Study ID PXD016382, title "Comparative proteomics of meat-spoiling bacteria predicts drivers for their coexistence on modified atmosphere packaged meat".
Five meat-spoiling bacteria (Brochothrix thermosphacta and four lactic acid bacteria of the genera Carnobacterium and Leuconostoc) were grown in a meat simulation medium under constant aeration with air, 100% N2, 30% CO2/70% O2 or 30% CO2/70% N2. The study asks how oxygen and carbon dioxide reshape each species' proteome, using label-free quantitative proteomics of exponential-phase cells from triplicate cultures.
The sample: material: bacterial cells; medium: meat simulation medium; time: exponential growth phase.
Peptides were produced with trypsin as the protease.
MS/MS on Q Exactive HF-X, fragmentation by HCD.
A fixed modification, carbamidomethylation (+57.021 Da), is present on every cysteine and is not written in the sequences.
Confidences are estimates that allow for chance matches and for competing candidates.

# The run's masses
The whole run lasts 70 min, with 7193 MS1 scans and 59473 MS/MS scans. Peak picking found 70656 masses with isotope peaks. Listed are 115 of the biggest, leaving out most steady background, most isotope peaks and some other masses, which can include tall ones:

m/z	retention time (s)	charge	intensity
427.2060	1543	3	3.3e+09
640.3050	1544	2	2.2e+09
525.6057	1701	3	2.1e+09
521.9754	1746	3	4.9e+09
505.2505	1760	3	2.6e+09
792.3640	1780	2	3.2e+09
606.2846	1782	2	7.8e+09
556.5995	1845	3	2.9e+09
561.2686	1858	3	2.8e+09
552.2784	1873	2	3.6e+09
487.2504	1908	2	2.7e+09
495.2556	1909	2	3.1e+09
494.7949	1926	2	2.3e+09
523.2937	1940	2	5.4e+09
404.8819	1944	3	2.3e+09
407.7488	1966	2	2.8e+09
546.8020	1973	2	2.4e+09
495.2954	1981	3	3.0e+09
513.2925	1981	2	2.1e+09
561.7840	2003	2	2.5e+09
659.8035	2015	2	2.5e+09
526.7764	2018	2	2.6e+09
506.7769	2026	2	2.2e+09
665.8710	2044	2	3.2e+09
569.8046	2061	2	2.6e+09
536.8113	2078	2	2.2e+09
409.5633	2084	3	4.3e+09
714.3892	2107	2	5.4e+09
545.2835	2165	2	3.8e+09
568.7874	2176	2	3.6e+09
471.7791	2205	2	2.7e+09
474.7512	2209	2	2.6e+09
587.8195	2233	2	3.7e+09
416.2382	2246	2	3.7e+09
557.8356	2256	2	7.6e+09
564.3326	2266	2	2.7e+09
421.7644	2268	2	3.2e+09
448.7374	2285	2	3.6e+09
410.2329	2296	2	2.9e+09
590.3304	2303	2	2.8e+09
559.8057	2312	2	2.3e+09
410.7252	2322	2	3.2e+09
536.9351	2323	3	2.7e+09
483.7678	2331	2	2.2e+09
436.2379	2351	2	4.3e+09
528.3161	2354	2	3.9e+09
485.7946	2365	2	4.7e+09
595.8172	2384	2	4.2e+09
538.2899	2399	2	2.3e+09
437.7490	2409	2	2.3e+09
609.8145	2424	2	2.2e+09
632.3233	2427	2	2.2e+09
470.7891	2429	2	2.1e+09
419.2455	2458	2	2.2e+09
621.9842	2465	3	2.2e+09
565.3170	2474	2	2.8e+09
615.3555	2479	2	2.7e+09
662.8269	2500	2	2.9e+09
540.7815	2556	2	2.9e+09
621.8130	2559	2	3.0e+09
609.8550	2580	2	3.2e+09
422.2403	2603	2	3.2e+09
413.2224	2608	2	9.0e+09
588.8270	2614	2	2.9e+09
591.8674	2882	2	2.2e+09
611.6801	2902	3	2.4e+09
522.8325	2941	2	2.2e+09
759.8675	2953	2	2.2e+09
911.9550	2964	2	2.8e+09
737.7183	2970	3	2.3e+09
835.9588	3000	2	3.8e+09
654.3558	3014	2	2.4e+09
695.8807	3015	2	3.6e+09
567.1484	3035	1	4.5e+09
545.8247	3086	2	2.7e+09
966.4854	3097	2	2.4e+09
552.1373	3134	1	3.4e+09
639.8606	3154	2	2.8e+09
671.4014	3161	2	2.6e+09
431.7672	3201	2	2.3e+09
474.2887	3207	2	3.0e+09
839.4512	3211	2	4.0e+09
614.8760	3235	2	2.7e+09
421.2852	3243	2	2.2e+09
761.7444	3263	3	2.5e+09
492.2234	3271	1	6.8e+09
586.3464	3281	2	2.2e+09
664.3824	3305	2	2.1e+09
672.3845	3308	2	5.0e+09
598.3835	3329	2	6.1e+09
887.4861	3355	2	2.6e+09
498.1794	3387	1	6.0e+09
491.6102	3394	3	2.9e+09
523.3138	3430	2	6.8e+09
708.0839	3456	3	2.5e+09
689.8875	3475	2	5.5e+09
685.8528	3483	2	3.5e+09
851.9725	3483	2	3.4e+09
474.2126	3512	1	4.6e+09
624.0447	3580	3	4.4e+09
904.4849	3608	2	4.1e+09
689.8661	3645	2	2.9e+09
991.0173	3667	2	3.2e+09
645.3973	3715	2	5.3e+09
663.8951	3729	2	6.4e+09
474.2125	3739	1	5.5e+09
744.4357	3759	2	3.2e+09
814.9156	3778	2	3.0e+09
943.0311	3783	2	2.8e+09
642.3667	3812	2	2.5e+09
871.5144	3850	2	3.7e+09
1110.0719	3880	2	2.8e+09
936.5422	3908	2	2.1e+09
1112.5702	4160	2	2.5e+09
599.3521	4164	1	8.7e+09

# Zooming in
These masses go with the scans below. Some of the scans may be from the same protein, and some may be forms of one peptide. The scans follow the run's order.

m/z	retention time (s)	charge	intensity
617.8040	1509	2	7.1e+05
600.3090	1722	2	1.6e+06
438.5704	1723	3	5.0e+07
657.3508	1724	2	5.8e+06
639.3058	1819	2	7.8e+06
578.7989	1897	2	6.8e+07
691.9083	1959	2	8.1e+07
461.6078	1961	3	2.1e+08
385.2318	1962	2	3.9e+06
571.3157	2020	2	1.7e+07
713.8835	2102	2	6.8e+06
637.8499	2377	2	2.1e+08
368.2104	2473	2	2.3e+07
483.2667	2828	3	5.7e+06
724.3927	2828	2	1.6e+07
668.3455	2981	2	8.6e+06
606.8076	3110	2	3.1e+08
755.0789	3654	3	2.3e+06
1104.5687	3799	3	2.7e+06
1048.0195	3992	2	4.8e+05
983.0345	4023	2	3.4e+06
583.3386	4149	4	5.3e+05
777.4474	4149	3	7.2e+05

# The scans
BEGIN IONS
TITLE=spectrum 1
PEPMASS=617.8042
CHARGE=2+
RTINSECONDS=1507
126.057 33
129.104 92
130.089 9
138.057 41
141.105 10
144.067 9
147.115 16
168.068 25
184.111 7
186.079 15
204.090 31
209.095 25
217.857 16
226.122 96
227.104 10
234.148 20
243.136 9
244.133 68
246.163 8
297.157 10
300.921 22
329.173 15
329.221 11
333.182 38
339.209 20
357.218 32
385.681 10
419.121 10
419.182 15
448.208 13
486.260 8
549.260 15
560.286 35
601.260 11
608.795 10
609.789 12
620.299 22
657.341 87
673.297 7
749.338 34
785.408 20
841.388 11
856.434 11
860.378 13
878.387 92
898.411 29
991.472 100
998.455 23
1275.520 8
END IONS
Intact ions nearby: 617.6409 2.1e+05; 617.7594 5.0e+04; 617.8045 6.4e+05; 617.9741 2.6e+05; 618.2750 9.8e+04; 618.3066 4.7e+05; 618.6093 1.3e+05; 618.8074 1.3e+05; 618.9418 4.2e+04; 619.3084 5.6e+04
Identified fragments: y9 at 991.47, b2-H2O at 226.12, y8 at 878.39, y1-H2O at 129.10, b2 at 244.13, y3 at 333.18, y10++ at 560.29, y7 at 749.34, b3 at 357.22, y6 at 620.30, b3-H2O at 339.21, y1 at 147.12, y5 at 549.26, y8-H2O at 860.38, y4 at 448.21, a3 at 329.22, b2-NH3 at 227.10, precursor-H2O++ at 608.80, internal IE at 243.14, y1-NH3 at 130.09, b4 at 486.26
ID: DKIEEATDGEK (0.99)

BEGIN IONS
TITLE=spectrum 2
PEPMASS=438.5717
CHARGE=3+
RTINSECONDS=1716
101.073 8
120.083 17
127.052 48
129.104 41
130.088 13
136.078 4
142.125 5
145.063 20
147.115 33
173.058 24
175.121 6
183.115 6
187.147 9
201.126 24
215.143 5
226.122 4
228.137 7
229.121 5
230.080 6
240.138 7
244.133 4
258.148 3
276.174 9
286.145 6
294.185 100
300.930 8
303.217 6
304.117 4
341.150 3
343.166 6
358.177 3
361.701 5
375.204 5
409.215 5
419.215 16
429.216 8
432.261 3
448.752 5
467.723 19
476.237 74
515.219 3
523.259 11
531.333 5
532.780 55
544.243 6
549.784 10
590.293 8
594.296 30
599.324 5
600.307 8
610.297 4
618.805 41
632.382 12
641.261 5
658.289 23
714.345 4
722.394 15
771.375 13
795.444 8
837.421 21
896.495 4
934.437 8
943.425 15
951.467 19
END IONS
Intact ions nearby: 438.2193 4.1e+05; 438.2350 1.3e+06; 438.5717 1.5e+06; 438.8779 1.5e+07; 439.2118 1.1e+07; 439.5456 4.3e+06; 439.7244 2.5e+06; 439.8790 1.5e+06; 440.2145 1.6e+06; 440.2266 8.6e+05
Identified fragments: y5 at 632.38, y9++ at 549.78, a2 at 187.15, y6 at 795.44, y10++ at 600.31, y1 at 175.12, y2 at 303.22, y7++ at 448.75, y4 at 531.33, b2 at 215.14, y7 at 896.50, immonium Y at 136.08, y3 at 432.26
ID: LTSDTYTVEKR at M+1 (0.90)

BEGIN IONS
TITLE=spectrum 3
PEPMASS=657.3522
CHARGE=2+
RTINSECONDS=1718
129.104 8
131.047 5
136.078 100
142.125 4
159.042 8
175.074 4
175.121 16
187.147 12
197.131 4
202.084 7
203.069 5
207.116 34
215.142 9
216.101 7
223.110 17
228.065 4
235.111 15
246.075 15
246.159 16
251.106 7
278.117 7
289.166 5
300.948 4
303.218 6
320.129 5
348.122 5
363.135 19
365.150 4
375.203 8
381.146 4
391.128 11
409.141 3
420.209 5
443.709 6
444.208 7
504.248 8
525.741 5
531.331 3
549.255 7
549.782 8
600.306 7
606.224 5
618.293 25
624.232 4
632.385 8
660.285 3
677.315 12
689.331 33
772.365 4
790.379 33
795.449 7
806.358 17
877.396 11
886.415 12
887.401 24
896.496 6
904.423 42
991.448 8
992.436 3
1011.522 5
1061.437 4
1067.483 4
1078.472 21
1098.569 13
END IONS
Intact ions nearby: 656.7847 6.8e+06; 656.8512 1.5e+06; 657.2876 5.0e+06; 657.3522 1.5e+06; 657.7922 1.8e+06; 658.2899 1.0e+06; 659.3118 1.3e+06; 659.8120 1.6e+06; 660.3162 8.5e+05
Identified fragments: immonium Y at 136.08, y1 at 175.12, a2 at 187.15, b2 at 215.14, y5 at 632.39, y9++ at 549.78, y10++ at 600.31, y6 at 795.45, y2 at 303.22, y7 at 896.50, y8 at 1011.52, b2-H2O at 197.13, y4 at 531.33
ID: LTSDTYTVEKR at M+1 (0.99)

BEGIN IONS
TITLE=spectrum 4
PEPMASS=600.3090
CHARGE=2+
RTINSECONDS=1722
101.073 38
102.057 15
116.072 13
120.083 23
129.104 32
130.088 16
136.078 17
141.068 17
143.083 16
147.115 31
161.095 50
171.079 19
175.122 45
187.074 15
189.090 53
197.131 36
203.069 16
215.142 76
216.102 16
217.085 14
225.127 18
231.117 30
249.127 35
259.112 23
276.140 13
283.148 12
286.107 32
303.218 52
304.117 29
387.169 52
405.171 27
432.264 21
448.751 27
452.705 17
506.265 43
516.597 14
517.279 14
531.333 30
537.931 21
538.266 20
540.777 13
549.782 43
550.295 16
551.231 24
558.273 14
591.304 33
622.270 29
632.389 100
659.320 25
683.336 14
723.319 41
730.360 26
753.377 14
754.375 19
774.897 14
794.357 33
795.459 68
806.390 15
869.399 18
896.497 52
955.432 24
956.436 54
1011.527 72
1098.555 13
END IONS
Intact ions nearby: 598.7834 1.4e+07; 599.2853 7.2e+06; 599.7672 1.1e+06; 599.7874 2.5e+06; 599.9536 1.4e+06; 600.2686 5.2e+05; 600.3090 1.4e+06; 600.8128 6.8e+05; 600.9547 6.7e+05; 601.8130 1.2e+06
Identified fragments: y5 at 632.39, y8 at 1011.53, b2 at 189.09, y7 at 896.50, y2 at 303.22, a2 at 161.10, y1 at 175.12, y8++ at 506.27, y9++ at 549.78, precursor-H2O++ at 591.30, b3-H2O at 286.11, y4 at 531.33, b3 at 304.12, y7++ at 448.75, b4 at 405.17, y3 at 432.26, b2-H2O at 171.08, immonium Y at 136.08, immonium E at 102.06, y9-H2O++ at 540.78, y9 at 1098.56
ID: TSDTYTVEKR (0.99)

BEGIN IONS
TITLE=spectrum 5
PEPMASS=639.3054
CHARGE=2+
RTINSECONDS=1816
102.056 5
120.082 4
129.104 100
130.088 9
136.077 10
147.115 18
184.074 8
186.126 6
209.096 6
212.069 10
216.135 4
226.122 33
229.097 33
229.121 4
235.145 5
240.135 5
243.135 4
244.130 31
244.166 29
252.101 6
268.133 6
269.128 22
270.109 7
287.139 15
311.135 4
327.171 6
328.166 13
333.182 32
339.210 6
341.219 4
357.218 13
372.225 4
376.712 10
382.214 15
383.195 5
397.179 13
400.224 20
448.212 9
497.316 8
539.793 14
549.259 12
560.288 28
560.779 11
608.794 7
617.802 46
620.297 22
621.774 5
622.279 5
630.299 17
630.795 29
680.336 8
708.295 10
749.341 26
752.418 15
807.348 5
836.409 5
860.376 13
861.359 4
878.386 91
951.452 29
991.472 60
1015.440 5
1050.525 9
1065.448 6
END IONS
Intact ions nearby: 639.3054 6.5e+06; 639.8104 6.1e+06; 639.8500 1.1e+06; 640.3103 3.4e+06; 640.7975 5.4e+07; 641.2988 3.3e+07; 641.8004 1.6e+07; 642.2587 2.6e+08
Compared with scan 1, the neutral mass is about 43.00 Da heavier. Shared peaks include that scan's y3, y4, y5, y6, y7, y8, y9 and y10++. Moved by the same mass: that scan's b2 to 287.14, b3 to 400.22.
Identified fragments: y1-H2O at 129.10, y8 at 878.39, y9 at 991.47, y3 at 333.18, precursor-NH3++ at 630.80, y10++ at 560.29, y7 at 749.34, y6 at 620.30, b2-H2O at 269.13, b3 at 400.22, y1 at 147.12, precursor-H2O++ at 630.30, b2 at 287.14, b3-H2O at 382.21, y8-H2O at 860.38, y5 at 549.26, y4 at 448.21, y1-NH3 at 130.09, b2-NH3 at 270.11, b3-NH3 at 383.20, immonium E at 102.06, internal IE at 243.14, a3 at 372.23, y8-NH3 at 861.36
ID: [+43.0058]-DKIEEATDGEK (0.85)

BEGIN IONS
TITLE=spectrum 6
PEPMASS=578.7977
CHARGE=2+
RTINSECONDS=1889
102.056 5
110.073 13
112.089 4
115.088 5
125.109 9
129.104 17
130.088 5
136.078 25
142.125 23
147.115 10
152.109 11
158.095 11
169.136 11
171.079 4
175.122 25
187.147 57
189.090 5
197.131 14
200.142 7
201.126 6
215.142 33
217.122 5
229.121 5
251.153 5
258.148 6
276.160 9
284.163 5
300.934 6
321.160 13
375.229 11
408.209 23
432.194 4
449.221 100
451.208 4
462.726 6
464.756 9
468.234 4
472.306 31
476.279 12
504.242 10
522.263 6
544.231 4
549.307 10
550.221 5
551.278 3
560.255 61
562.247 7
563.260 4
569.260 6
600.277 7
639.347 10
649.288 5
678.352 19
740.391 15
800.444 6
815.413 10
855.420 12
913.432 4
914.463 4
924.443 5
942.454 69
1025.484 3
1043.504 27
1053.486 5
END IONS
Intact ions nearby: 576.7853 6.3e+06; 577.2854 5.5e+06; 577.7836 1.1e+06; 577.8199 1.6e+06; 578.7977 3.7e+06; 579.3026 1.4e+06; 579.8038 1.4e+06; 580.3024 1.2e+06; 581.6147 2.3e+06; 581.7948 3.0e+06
Identified fragments: y8 at 942.45, a2 at 187.15, b2 at 215.14, y9 at 1043.50, immonium Y at 136.08, y1-H2O at 129.10, y6 at 740.39, b2-H2O at 197.13, y4 at 476.28, y7 at 855.42, y3 at 375.23, y1 at 147.12, y5 at 639.35, y2 at 276.16, y2-H2O at 258.15, y8-H2O++ at 462.73, y8-H2O at 924.44, b3-H2O at 284.16, y1-NH3 at 130.09, immonium E at 102.06, y9-H2O at 1025.48
ID: LTSDTYTVEK (0.99)

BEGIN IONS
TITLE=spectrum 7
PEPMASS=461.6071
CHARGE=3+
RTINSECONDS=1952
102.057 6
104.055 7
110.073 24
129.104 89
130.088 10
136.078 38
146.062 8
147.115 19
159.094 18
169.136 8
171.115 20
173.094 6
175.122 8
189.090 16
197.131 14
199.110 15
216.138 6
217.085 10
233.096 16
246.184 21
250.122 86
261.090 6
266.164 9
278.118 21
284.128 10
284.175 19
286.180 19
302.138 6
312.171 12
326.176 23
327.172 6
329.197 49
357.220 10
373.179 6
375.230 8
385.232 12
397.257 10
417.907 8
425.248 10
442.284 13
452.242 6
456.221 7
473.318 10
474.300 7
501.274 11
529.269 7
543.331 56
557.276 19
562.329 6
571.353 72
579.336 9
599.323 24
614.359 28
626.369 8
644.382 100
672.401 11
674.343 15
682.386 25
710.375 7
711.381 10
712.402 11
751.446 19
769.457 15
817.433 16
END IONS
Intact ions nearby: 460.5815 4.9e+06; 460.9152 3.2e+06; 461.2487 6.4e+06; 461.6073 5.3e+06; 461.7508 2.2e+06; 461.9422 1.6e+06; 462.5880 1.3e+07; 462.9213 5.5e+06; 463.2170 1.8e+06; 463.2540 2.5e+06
Identified fragments: y1-H2O at 129.10, y5 at 571.35, b6 at 614.36, internal PVE at 326.18, y2 at 246.18, y5++ at 286.18, y1 at 147.12, y7-H2O at 751.45, y7 at 769.46, y7++ at 385.23, y6 at 672.40, y1-NH3 at 130.09, internal PVEV at 425.25, y3-H2O at 357.22, internal ETA-H2O at 284.13, y3 at 375.23, y4 at 474.30, internal ETA at 302.14, immonium E at 102.06, internal ETAA at 373.18
ID: IKETAAPTPVEVK (0.99)
Likely interfering peptide: NYTTIPGR, 2+, precursor 461.25. Ions: y1 at 175.12, b2 at 278.12, y3 at 329.20, y4 at 442.28, y5 at 543.33, y6 at 644.38

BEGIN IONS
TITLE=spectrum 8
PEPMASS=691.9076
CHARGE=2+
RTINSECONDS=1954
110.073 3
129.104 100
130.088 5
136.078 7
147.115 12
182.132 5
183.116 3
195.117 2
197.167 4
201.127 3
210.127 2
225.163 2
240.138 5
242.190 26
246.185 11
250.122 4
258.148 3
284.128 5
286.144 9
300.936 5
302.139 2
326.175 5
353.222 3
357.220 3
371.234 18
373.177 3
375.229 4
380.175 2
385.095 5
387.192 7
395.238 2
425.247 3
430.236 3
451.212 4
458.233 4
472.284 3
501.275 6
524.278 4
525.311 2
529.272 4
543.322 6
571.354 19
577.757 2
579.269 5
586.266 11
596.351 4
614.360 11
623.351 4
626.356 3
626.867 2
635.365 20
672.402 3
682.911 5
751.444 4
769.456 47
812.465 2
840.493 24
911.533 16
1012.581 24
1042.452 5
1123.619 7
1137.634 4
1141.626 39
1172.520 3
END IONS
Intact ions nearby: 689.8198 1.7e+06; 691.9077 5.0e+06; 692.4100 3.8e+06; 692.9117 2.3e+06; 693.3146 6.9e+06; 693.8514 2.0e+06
Same neutral mass as scan 7, in a different charge state and at about the same time. Recurring here: that scan's b6, y1, y2, y3, y5, y6 and y7.
Identified fragments: y1-H2O at 129.10, y7 at 769.46, y11 at 1141.63, b2 at 242.19, y8 at 840.49, y10 at 1012.58, y12++ at 635.37, y5 at 571.35, b3 at 371.23, y9 at 911.53, y1 at 147.12, b6 at 614.36, y2 at 246.19, y11-H2O at 1123.62, b5 at 543.32, internal PVE at 326.18, y1-NH3 at 130.09, internal AAP at 240.14, internal ETA-H2O at 284.13, internal PTPVEV at 623.35, internal PTPVE at 524.28, b6-H2O at 596.35, b11 at 1137.63, y3 at 375.23, y7-H2O at 751.44, internal KETA at 430.24, internal KE at 258.15, internal ETAA at 373.18, b3-H2O at 353.22, b4 at 472.28, y3-H2O at 357.22, internal PVEV at 425.25, y12-H2O++ at 626.36, y6 at 672.40, b8 at 812.47, internal ETA at 302.14, b2-NH3 at 225.16, b5-H2O at 525.31
ID: IKETAAPTPVEVK (0.99)

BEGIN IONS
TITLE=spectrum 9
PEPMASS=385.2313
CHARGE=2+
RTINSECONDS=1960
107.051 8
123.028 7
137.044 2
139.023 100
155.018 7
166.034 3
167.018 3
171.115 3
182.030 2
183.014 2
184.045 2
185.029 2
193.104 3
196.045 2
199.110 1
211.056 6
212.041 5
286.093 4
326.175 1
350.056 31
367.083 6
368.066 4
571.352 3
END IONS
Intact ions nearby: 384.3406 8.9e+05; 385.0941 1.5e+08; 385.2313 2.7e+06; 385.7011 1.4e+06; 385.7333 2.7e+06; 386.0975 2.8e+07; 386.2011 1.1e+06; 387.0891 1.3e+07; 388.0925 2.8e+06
Identified fragments: none
ID: unidentified

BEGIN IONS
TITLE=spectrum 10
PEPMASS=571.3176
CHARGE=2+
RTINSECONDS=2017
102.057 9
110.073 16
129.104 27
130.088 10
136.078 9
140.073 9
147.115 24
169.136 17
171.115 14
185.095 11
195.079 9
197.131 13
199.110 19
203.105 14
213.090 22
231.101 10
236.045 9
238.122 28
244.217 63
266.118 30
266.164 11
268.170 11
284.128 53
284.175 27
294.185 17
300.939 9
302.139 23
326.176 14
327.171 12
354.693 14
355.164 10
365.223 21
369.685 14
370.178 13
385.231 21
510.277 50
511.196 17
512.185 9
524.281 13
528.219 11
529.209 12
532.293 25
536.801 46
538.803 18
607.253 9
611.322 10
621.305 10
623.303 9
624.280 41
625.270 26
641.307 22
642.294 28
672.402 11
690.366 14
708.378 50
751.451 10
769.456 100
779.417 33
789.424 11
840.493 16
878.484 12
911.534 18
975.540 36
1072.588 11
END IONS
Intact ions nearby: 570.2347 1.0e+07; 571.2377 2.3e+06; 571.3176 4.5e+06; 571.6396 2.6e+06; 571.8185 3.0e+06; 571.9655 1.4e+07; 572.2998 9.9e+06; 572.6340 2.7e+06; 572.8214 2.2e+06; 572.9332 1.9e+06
Relative to scan 7, the neutral mass is about 241.18 Da lighter. Shared peaks include scan 7's y1, y6, y7 and y7++.
Identified fragments: y7 at 769.46, b3-H2O at 284.13, y1-H2O at 129.10, y1 at 147.12, b3 at 302.14, b2-H2O at 213.09, y7++ at 385.23, y9 at 911.53, y8 at 840.49, internal PVE at 326.18, a2 at 203.11, internal PTPVE at 524.28, y6 at 672.40, y7-H2O at 751.45, y1-NH3 at 130.09, b2 at 231.10, b4-H2O at 355.16, a1 at 102.06
ID: ETAAPTPVEVK (0.99)

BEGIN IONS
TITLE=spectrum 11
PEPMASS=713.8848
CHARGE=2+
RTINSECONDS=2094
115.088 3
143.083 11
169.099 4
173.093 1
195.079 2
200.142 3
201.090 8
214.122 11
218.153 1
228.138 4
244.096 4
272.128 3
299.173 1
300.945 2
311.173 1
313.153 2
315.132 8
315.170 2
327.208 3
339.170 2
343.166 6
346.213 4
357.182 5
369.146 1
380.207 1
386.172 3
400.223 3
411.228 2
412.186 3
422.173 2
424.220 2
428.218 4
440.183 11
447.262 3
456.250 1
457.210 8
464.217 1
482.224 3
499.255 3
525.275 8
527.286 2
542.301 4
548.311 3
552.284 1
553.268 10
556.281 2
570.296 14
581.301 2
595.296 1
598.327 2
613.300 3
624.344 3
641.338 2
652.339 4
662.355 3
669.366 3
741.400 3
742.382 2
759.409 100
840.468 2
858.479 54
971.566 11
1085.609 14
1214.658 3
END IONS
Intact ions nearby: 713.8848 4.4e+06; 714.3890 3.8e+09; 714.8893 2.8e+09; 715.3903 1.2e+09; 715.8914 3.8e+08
Identified fragments: none
ID: unknown

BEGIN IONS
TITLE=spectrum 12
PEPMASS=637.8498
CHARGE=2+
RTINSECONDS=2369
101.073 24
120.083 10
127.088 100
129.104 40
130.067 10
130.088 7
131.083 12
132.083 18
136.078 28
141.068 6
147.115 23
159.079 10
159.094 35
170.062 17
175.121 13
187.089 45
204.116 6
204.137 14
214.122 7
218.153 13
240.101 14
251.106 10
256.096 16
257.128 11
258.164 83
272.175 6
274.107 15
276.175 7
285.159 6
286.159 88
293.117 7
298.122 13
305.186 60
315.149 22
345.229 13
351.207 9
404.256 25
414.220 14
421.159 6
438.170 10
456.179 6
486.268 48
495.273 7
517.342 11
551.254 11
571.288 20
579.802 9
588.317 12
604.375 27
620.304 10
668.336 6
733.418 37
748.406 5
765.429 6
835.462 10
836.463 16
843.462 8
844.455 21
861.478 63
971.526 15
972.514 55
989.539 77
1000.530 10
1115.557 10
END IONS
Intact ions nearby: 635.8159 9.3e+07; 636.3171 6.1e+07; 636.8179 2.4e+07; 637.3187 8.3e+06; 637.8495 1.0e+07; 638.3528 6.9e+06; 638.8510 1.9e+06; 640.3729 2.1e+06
Identified fragments: b2 at 286.16, a2 at 258.16, y9 at 989.54, y8 at 861.48, y3 at 305.19, y9-NH3 at 972.51, y9-H2O++ at 486.27, y1-H2O at 129.10, y7 at 733.42, immonium W at 159.09, y6 at 604.38, y4 at 404.26, immonium Q at 101.07, y1 at 147.12, internal WQ at 315.15, y8-NH3 at 844.46, y9-H2O at 971.53, b3 at 414.22, y2 at 218.15, internal SA-CO at 131.08, y10++ at 588.32, y5 at 517.34, internal QQ at 257.13, internal SA at 159.08, y10-NH3++ at 579.80, y8-H2O at 843.46, y9++ at 495.27, y1-NH3 at 130.09, internal SA-H2O at 141.07
ID: VWQQESLVSAK (0.99)

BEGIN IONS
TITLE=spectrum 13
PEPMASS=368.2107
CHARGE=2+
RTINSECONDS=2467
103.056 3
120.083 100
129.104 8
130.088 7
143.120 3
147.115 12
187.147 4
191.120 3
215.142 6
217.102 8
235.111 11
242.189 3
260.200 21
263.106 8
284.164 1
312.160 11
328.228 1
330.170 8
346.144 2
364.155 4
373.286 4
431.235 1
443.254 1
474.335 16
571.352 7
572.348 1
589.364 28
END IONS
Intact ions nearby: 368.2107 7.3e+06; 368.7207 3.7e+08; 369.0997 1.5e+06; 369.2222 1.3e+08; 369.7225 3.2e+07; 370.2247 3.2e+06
Identified fragments: immonium F at 120.08, y1 at 147.12, y1-NH3 at 130.09, a2 at 143.12
ID: GLDGVFK (0.60)

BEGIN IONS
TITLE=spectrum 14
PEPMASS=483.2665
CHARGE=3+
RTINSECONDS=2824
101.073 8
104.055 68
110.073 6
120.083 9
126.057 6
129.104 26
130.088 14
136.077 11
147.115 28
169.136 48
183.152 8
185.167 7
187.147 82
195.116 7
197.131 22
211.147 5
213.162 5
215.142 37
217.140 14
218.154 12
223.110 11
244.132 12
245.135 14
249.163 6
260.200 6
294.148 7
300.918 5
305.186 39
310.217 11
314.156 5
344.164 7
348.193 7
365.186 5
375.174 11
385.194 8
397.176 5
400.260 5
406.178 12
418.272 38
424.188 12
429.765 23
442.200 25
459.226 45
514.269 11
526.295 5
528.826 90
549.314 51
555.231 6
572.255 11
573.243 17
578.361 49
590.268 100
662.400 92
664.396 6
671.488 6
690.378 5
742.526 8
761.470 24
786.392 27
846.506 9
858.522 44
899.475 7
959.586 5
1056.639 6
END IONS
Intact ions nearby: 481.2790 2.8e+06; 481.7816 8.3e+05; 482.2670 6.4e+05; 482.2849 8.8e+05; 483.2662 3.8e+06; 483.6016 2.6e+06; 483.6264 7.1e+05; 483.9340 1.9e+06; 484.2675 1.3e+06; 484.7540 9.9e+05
Identified fragments: b5 at 590.27, y6 at 662.40, immonium M at 104.06, y5 at 549.31, internal PV-CO at 169.14, b4 at 459.23, y8 at 858.52, y3 at 305.19, y4 at 418.27, y1 at 147.12, b7 at 786.39, y1-H2O at 129.10, b4-NH3 at 442.20, y7 at 761.47, y8++ at 429.77, internal PV at 197.13, b5-NH3 at 573.24, internal LM-CO at 217.14, y1-NH3 at 130.09, internal LM at 245.14, y2 at 218.15, b2 at 244.13, internal PVL at 310.22, b5-H2O at 572.26, immonium Q at 101.07, internal VL-CO at 185.17, b6++ at 344.16, b8 at 899.48, internal VL at 213.16, y4-H2O at 400.26
ID: KDSQMPVLMLSAK (0.99)

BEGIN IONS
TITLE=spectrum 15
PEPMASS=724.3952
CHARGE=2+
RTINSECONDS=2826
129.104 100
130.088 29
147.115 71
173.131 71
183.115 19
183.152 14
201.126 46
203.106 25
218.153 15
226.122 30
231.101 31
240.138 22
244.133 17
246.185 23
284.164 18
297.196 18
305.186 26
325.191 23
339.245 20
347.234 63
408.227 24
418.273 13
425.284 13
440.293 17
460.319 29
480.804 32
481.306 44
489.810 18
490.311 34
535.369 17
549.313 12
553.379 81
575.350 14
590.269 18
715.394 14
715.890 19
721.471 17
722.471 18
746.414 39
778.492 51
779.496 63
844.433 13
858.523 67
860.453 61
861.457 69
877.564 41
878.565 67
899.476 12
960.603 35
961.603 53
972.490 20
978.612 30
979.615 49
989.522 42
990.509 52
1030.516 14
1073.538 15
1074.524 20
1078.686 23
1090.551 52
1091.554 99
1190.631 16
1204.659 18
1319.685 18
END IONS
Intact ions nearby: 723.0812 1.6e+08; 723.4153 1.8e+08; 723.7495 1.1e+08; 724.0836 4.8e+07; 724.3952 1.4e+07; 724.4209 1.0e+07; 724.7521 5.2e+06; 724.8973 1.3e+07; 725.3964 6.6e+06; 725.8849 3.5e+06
Same neutral mass as scan 14, at another charge and at about the same time. Shared peaks include scan 14's b5, b8, y1, y2, y3, y4, y5 and y8.
Identified fragments: y1-H2O at 129.10, y1 at 147.12, y8 at 858.52, y2-NH3 at 201.13, b2-H2O at 226.12, y1-NH3 at 130.09, y3 at 305.19, precursor-H2O++ iso1 at 715.89, b5 at 590.27, y11 at 1204.66, y12 at 1319.69, b2 at 244.13, y2 at 218.15, precursor-H2O++ at 715.39, b9 at 1030.52, y4 at 418.27, y5 at 549.31, b8 at 899.48
ID: KDSQMPVLMLSAK (0.99)
Likely interfering peptide: KPITIPAGVTVTENGNDITVK, 3+, precursor 723.08. Ions: y2 at 246.19, b3 at 339.25, y3 at 347.23, b4 at 440.29, y4 at 460.32, b5 at 553.38, y5 at 575.35, b7 at 721.47, y7 at 746.41, b8 at 778.49, y8 at 860.45, b9 at 877.56, b10 at 978.61, y10 at 1090.55

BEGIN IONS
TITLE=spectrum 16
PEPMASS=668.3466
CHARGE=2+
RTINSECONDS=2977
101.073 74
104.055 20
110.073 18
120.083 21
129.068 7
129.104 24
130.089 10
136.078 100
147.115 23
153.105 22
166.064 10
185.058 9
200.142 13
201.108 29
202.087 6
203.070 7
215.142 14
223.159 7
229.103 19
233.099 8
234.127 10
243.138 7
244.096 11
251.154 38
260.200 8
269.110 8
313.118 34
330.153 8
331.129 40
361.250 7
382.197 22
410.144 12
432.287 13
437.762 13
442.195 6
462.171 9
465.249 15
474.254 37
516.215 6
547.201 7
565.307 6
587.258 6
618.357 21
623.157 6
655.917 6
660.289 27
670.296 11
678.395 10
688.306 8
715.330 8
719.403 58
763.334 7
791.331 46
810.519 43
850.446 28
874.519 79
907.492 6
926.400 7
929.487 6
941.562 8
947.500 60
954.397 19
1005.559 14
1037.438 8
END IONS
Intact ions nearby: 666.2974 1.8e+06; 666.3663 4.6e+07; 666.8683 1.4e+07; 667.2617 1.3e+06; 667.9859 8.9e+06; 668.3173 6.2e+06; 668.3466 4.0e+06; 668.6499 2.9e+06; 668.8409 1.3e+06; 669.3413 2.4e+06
Identified fragments: y8 at 874.52, immonium Q at 101.07, y8-CH4SO at 810.52, b3 at 331.13, b3-H2O at 313.12, y1-H2O at 129.10, y1 at 147.12, immonium M at 104.06, y9 at 1005.56, y8++ at 437.76, y2-H2O at 200.14, y1-NH3 at 130.09, y6 at 678.40, b2-H2O at 185.06, b4 at 462.17, y9-CH4SO at 941.56, b2 at 203.07, y5 at 565.31
ID: DSQMPVLM[+15.9949]LSAK (0.99)

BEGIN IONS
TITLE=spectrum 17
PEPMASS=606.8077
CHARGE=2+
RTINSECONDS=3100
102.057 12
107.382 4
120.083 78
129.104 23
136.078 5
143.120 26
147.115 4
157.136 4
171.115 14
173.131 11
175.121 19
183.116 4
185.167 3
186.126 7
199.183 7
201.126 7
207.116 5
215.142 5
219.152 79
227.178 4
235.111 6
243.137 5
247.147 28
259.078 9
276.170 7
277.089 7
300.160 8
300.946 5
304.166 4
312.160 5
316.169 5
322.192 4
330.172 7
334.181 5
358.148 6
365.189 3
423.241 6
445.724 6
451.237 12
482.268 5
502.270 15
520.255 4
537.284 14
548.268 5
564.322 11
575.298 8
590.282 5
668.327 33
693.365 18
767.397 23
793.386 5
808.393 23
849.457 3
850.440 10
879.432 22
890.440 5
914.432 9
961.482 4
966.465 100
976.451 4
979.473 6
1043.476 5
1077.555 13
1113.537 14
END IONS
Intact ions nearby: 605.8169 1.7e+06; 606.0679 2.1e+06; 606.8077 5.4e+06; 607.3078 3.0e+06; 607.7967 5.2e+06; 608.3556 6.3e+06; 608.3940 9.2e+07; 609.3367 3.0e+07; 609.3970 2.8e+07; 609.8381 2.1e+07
Identified fragments: y8 at 966.47, a2 at 219.15, immonium F at 120.08, b2 at 247.15, y6 at 808.39, y7 at 879.43, y1 at 175.12, y5 at 693.37, y9 at 1113.54, immonium E at 102.06, y3 at 451.24, y4 at 564.32, internal FS at 235.11, b3 at 334.18, internal EI at 243.14, b3-H2O at 316.17, internal FS-CO at 207.12, internal EI-CO at 215.14, y9-H2O++ at 548.27, y2 at 304.17
ID: VFSADEIFER (0.99)
Likely interfering peptide: GLEM[+15.9949]VMNTFR, 2+, precursor 607.30. Ions: b2 at 171.12, b3 at 300.16, y2 at 322.19, y3 at 423.24, y4 at 537.28, y5 at 668.33, y6 at 767.40, y7 at 914.43, y8 at 1043.48

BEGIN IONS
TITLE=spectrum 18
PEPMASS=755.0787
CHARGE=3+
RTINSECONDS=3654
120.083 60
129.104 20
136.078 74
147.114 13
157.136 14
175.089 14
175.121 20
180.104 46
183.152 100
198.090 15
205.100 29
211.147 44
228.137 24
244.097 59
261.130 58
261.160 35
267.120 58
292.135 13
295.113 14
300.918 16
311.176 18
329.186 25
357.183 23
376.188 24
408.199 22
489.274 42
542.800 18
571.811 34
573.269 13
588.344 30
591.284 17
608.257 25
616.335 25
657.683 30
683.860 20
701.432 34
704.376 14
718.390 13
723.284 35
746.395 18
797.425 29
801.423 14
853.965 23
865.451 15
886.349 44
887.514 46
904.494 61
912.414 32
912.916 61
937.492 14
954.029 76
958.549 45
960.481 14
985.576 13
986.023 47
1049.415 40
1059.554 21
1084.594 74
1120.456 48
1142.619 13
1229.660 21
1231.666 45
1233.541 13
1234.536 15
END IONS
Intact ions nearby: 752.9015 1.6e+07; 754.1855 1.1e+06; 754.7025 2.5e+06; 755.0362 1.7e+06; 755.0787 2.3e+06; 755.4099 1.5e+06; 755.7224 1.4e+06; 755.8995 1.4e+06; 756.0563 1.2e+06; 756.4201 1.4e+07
Identified fragments: y18++ at 954.03, y17++ at 904.49, b3 at 244.10, y15++ at 797.43, a4 at 329.19, y16++ at 853.97, b4 at 357.18, y11 at 1229.66, y9 at 1059.55, y1 at 175.12, y12++ at 683.86, y8 at 960.48
ID: GDAIVTIGGLHGIVDEVVEVDR (0.90)

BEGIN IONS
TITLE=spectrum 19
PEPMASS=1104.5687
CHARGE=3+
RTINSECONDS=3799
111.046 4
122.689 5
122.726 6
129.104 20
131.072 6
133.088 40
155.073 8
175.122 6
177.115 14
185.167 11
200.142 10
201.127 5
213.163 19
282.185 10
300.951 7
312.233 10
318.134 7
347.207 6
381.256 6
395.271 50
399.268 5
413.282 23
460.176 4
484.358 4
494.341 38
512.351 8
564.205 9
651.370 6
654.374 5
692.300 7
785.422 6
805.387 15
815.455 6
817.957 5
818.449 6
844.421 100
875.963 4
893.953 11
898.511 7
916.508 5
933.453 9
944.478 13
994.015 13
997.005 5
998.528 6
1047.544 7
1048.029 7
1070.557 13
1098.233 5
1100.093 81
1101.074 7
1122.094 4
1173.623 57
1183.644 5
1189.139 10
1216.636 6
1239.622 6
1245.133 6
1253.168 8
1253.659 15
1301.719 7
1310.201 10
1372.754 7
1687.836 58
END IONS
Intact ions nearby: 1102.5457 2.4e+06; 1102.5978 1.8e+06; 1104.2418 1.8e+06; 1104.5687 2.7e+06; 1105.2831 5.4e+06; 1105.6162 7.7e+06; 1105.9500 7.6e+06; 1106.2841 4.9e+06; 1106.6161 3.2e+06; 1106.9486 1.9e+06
Identified fragments: y10 at 1173.62, y23++ iso1 at 1253.66, b7 at 805.39, y22++ at 1189.14, b8 at 933.45, b5 at 564.21, y23++ at 1253.17, y12 at 1372.75, b6 at 692.30, y19++ at 1047.54, b3 at 318.13, y11 at 1301.72, b23-NH3++ at 1239.62, b11 at 1216.64, y7 at 815.46, y11++ at 651.37, y1 at 175.12, precursor-NH3+++ at 1098.23, y14++ at 817.96, y18++ at 997.01
ID: TTDMDKIQGLITGADDYVAKPFNPLEVMAR at M+2 (0.85)

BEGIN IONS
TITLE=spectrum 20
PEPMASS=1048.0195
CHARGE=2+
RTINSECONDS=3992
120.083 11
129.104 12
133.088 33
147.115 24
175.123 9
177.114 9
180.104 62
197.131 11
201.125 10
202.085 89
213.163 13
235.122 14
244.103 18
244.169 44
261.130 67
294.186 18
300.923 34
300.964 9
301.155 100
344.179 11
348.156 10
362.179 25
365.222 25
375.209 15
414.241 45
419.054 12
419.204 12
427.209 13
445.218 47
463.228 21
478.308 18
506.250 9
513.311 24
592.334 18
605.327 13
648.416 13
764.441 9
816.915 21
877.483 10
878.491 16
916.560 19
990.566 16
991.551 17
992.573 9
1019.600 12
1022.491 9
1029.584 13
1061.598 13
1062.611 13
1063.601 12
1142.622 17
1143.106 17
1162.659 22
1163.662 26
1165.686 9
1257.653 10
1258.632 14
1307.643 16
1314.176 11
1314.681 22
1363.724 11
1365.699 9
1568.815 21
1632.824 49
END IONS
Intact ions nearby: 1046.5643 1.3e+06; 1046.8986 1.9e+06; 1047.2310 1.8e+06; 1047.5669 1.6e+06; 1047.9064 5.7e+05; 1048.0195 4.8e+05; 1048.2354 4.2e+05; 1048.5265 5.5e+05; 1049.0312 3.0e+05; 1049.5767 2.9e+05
Identified fragments: b2 at 261.13, y14 at 1632.82, b4-H2O at 445.22, y2 at 244.17, b3 at 362.18, y1 at 147.12, y14-CH4SO at 1568.82, b4 at 463.23, y14++ at 816.92, y3 at 375.21, y5 at 605.33, y1-H2O at 129.10, b2-CH4SO at 197.13, y4 at 506.25
ID: IM[+15.9949]TTPDIDLM[+15.9949]VLDVMMPK (0.90)

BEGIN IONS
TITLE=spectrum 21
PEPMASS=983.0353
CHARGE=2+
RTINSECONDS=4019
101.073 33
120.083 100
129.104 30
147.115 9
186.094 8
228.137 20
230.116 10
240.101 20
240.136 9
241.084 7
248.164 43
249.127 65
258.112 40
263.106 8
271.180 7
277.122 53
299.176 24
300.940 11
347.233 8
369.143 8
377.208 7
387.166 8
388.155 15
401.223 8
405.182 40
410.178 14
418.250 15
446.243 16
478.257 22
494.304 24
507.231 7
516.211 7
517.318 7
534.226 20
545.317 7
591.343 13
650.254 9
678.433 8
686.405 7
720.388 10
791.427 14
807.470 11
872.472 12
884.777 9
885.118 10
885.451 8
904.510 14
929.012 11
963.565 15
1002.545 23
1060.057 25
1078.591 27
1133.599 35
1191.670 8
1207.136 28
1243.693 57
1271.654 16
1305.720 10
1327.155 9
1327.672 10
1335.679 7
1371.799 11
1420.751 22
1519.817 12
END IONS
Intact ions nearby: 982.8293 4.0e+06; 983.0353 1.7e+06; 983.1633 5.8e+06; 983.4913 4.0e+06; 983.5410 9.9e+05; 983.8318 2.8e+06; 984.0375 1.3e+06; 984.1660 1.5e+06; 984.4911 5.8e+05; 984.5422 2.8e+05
Identified fragments: immonium F at 120.08, y2 at 248.16, y1-H2O at 129.10, y10 at 1078.59, y4 at 494.30, b4 at 299.18, y13 at 1420.75, b3 at 228.14, b5 at 446.24, a5 at 418.25, y9 at 963.57, y14 at 1519.82, y7 at 807.47, y12 at 1305.72, y1 at 147.12, y11 at 1191.67, y3 at 347.23, y6 at 678.43, a6 at 517.32, a4 at 271.18, b6 at 545.32
ID: GGLAFVDNLDGVEAIFVTK (0.99)
Likely interfering peptide: FEQEFFDFLDQEKPEILAEITETK, 3+, precursor 982.83. Ions: b2 at 277.12, y3 at 377.21, b3 at 405.18, y4 at 478.26, b4 at 534.23, y5 at 591.34, y6 at 720.39, y7 at 791.43, y8 at 904.51, y11 at 1243.69

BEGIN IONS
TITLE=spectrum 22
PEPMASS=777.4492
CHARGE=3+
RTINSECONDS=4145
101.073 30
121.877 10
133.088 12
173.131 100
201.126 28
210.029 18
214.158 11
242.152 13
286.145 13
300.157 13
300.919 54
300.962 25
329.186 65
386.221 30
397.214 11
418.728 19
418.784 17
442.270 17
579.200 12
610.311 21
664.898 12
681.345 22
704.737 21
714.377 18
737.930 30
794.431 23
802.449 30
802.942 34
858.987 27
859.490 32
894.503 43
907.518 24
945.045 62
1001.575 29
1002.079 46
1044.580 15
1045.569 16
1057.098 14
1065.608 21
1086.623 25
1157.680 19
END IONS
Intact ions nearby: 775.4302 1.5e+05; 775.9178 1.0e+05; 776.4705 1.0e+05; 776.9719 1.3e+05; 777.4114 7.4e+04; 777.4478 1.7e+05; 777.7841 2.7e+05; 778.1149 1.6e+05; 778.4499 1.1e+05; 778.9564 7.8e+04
Identified fragments: a2 at 173.13, b3 at 329.19, y17++ at 945.05, y18++ iso1 at 1002.08, y16++ at 894.50, y15++ iso1 at 859.49, immonium Q at 101.07, y13++ at 737.93, y3 at 386.22, y14++ at 802.45, y18++ at 1001.58, b2 at 201.13, y15++ at 858.99, y8 at 907.52, y7 at 794.43, y6 at 681.35, y5 at 610.31, y19++ at 1065.61, y10 at 1157.68, b4 at 442.27, y9 at 1044.58, y19-NH3++ at 1057.10, internal IQ at 242.15, internal IQ-CO at 214.16
ID: SIQLTALEFGILHLLASHPNR (0.99)

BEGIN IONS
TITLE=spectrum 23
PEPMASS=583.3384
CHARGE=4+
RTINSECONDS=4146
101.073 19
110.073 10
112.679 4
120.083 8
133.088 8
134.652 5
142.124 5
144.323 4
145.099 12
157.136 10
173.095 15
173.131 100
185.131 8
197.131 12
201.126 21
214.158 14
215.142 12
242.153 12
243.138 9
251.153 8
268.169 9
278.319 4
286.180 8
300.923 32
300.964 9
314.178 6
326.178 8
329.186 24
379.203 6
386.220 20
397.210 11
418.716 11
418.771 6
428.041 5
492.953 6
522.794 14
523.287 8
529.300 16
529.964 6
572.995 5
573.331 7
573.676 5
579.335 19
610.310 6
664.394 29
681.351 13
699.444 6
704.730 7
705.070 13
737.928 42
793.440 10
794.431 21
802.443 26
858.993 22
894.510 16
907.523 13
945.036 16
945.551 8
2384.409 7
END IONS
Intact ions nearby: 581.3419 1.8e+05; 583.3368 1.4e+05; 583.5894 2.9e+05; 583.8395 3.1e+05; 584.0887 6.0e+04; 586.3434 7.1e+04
Same neutral mass as scan 22, in a different charge state and at about the same time. Shared peaks include that scan's y6, y7, y8, y13++, y14++, y15++, y16++ and y17++.
Identified fragments: a2 at 173.13, y13++ at 737.93, y12++ at 664.39, y14++ at 802.44, b3 at 329.19, y15++ at 858.99, b2 at 201.13, y7 at 794.43, y3 at 386.22, immonium Q at 101.07, y10++ at 579.34, y16++ at 894.51, y17++ at 945.04, internal TA at 173.10, internal IQ-CO at 214.16, y9++ at 522.79, y6 at 681.35, y8 at 907.52, internal TA-CO at 145.10, internal LT at 215.14, internal LT-H2O at 197.13, internal IQ at 242.15, internal AL-CO at 157.14, immonium H at 110.07, y14-H2O++ at 793.44, internal LTA-H2O at 268.17, internal LE at 243.14, internal AL at 185.13, immonium F at 120.08, internal LH at 251.15, internal LTA at 286.18, y4 at 523.29, y15+++ iso1 at 573.33, y5 at 610.31, internal ALE at 314.18, y15+++ at 573.00
ID: SIQLTALEFGILHLLASHPNR (0.99)

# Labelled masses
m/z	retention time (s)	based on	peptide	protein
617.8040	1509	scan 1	DKIEEATDGEK	DNA-binding response regulator (A0A2R8A4P0)
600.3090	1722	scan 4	TSDTYTVEKR	FAD:protein FMN transferase (A0A7Z8D0H8)
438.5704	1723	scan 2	LTSDTYTVEKR at M+1	FAD:protein FMN transferase (A0A7Z8D0H8)
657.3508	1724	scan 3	LTSDTYTVEKR at M+1	FAD:protein FMN transferase (A0A7Z8D0H8)
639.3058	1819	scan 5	[+43.0058]-DKIEEATDGEK	DNA-binding response regulator (A0A2R8A4P0)
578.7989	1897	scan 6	LTSDTYTVEK	FAD:protein FMN transferase (A0A7Z8D0H8)
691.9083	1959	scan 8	IKETAAPTPVEVK	yajC
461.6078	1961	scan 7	IKETAAPTPVEVK	yajC
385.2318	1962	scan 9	unassigned	-
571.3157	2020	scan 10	ETAAPTPVEVK	yajC
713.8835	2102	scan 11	unassigned	-
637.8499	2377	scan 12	VWQQESLVSAK	DNA-binding response regulator (A0A2R8A4P0)
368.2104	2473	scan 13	GLDGVFK (uncertain)	FAD:protein FMN transferase (A0A7Z8D0H8), if the peptide is right
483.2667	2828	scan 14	KDSQMPVLMLSAK	DNA-binding response regulator (A0A2R8A4P0)
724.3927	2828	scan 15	KDSQMPVLMLSAK	DNA-binding response regulator (A0A2R8A4P0)
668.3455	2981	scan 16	DSQMPVLM[+15.9949]LSAK	DNA-binding response regulator (A0A2R8A4P0)
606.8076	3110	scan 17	VFSADEIFER	DNA-binding response regulator (A0A2R8A4P0)
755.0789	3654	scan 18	GDAIVTIGGLHGIVDEVVEVDR	yajC
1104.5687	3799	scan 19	TTDMDKIQGLITGADDYVAKPFNPLEVMAR at M+2	DNA-binding response regulator (A0A2R8A4P0)
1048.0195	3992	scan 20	IM[+15.9949]TTPDIDLM[+15.9949]VLDVMMPK	DNA-binding response regulator (A0A2R8A4P0)
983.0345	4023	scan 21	GGLAFVDNLDGVEAIFVTK	FAD:protein FMN transferase (A0A7Z8D0H8)
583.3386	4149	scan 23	SIQLTALEFGILHLLASHPNR	DNA-binding response regulator (A0A2R8A4P0)
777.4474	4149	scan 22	SIQLTALEFGILHLLASHPNR	DNA-binding response regulator (A0A2R8A4P0)

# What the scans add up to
- Scans 1, 5, 12, 14, 15, 16, 17, 19, 20, 22 and 23: 8 peptides of DNA-binding response regulator (CKN69_02340, A0A2R8A4P0). These scans cover residues 40-57, 69-111, 152-193 and 204-214 of its 229 residues.
- Scans 2, 3, 4, 6 and 21: 4 peptides of FAD:protein FMN transferase (CKN69_03475, A0A7Z8D0H8). These scans cover residues 312-330 and 346-356 of its 360 residues. Scan 13 may belong here too.
- Scans 7, 8, 10 and 18: 3 peptides of Preprotein translocase subunit YajC (yajC, A0A2R8A1H0). These scans cover residues 42-63 and 84-96 of its 121 residues.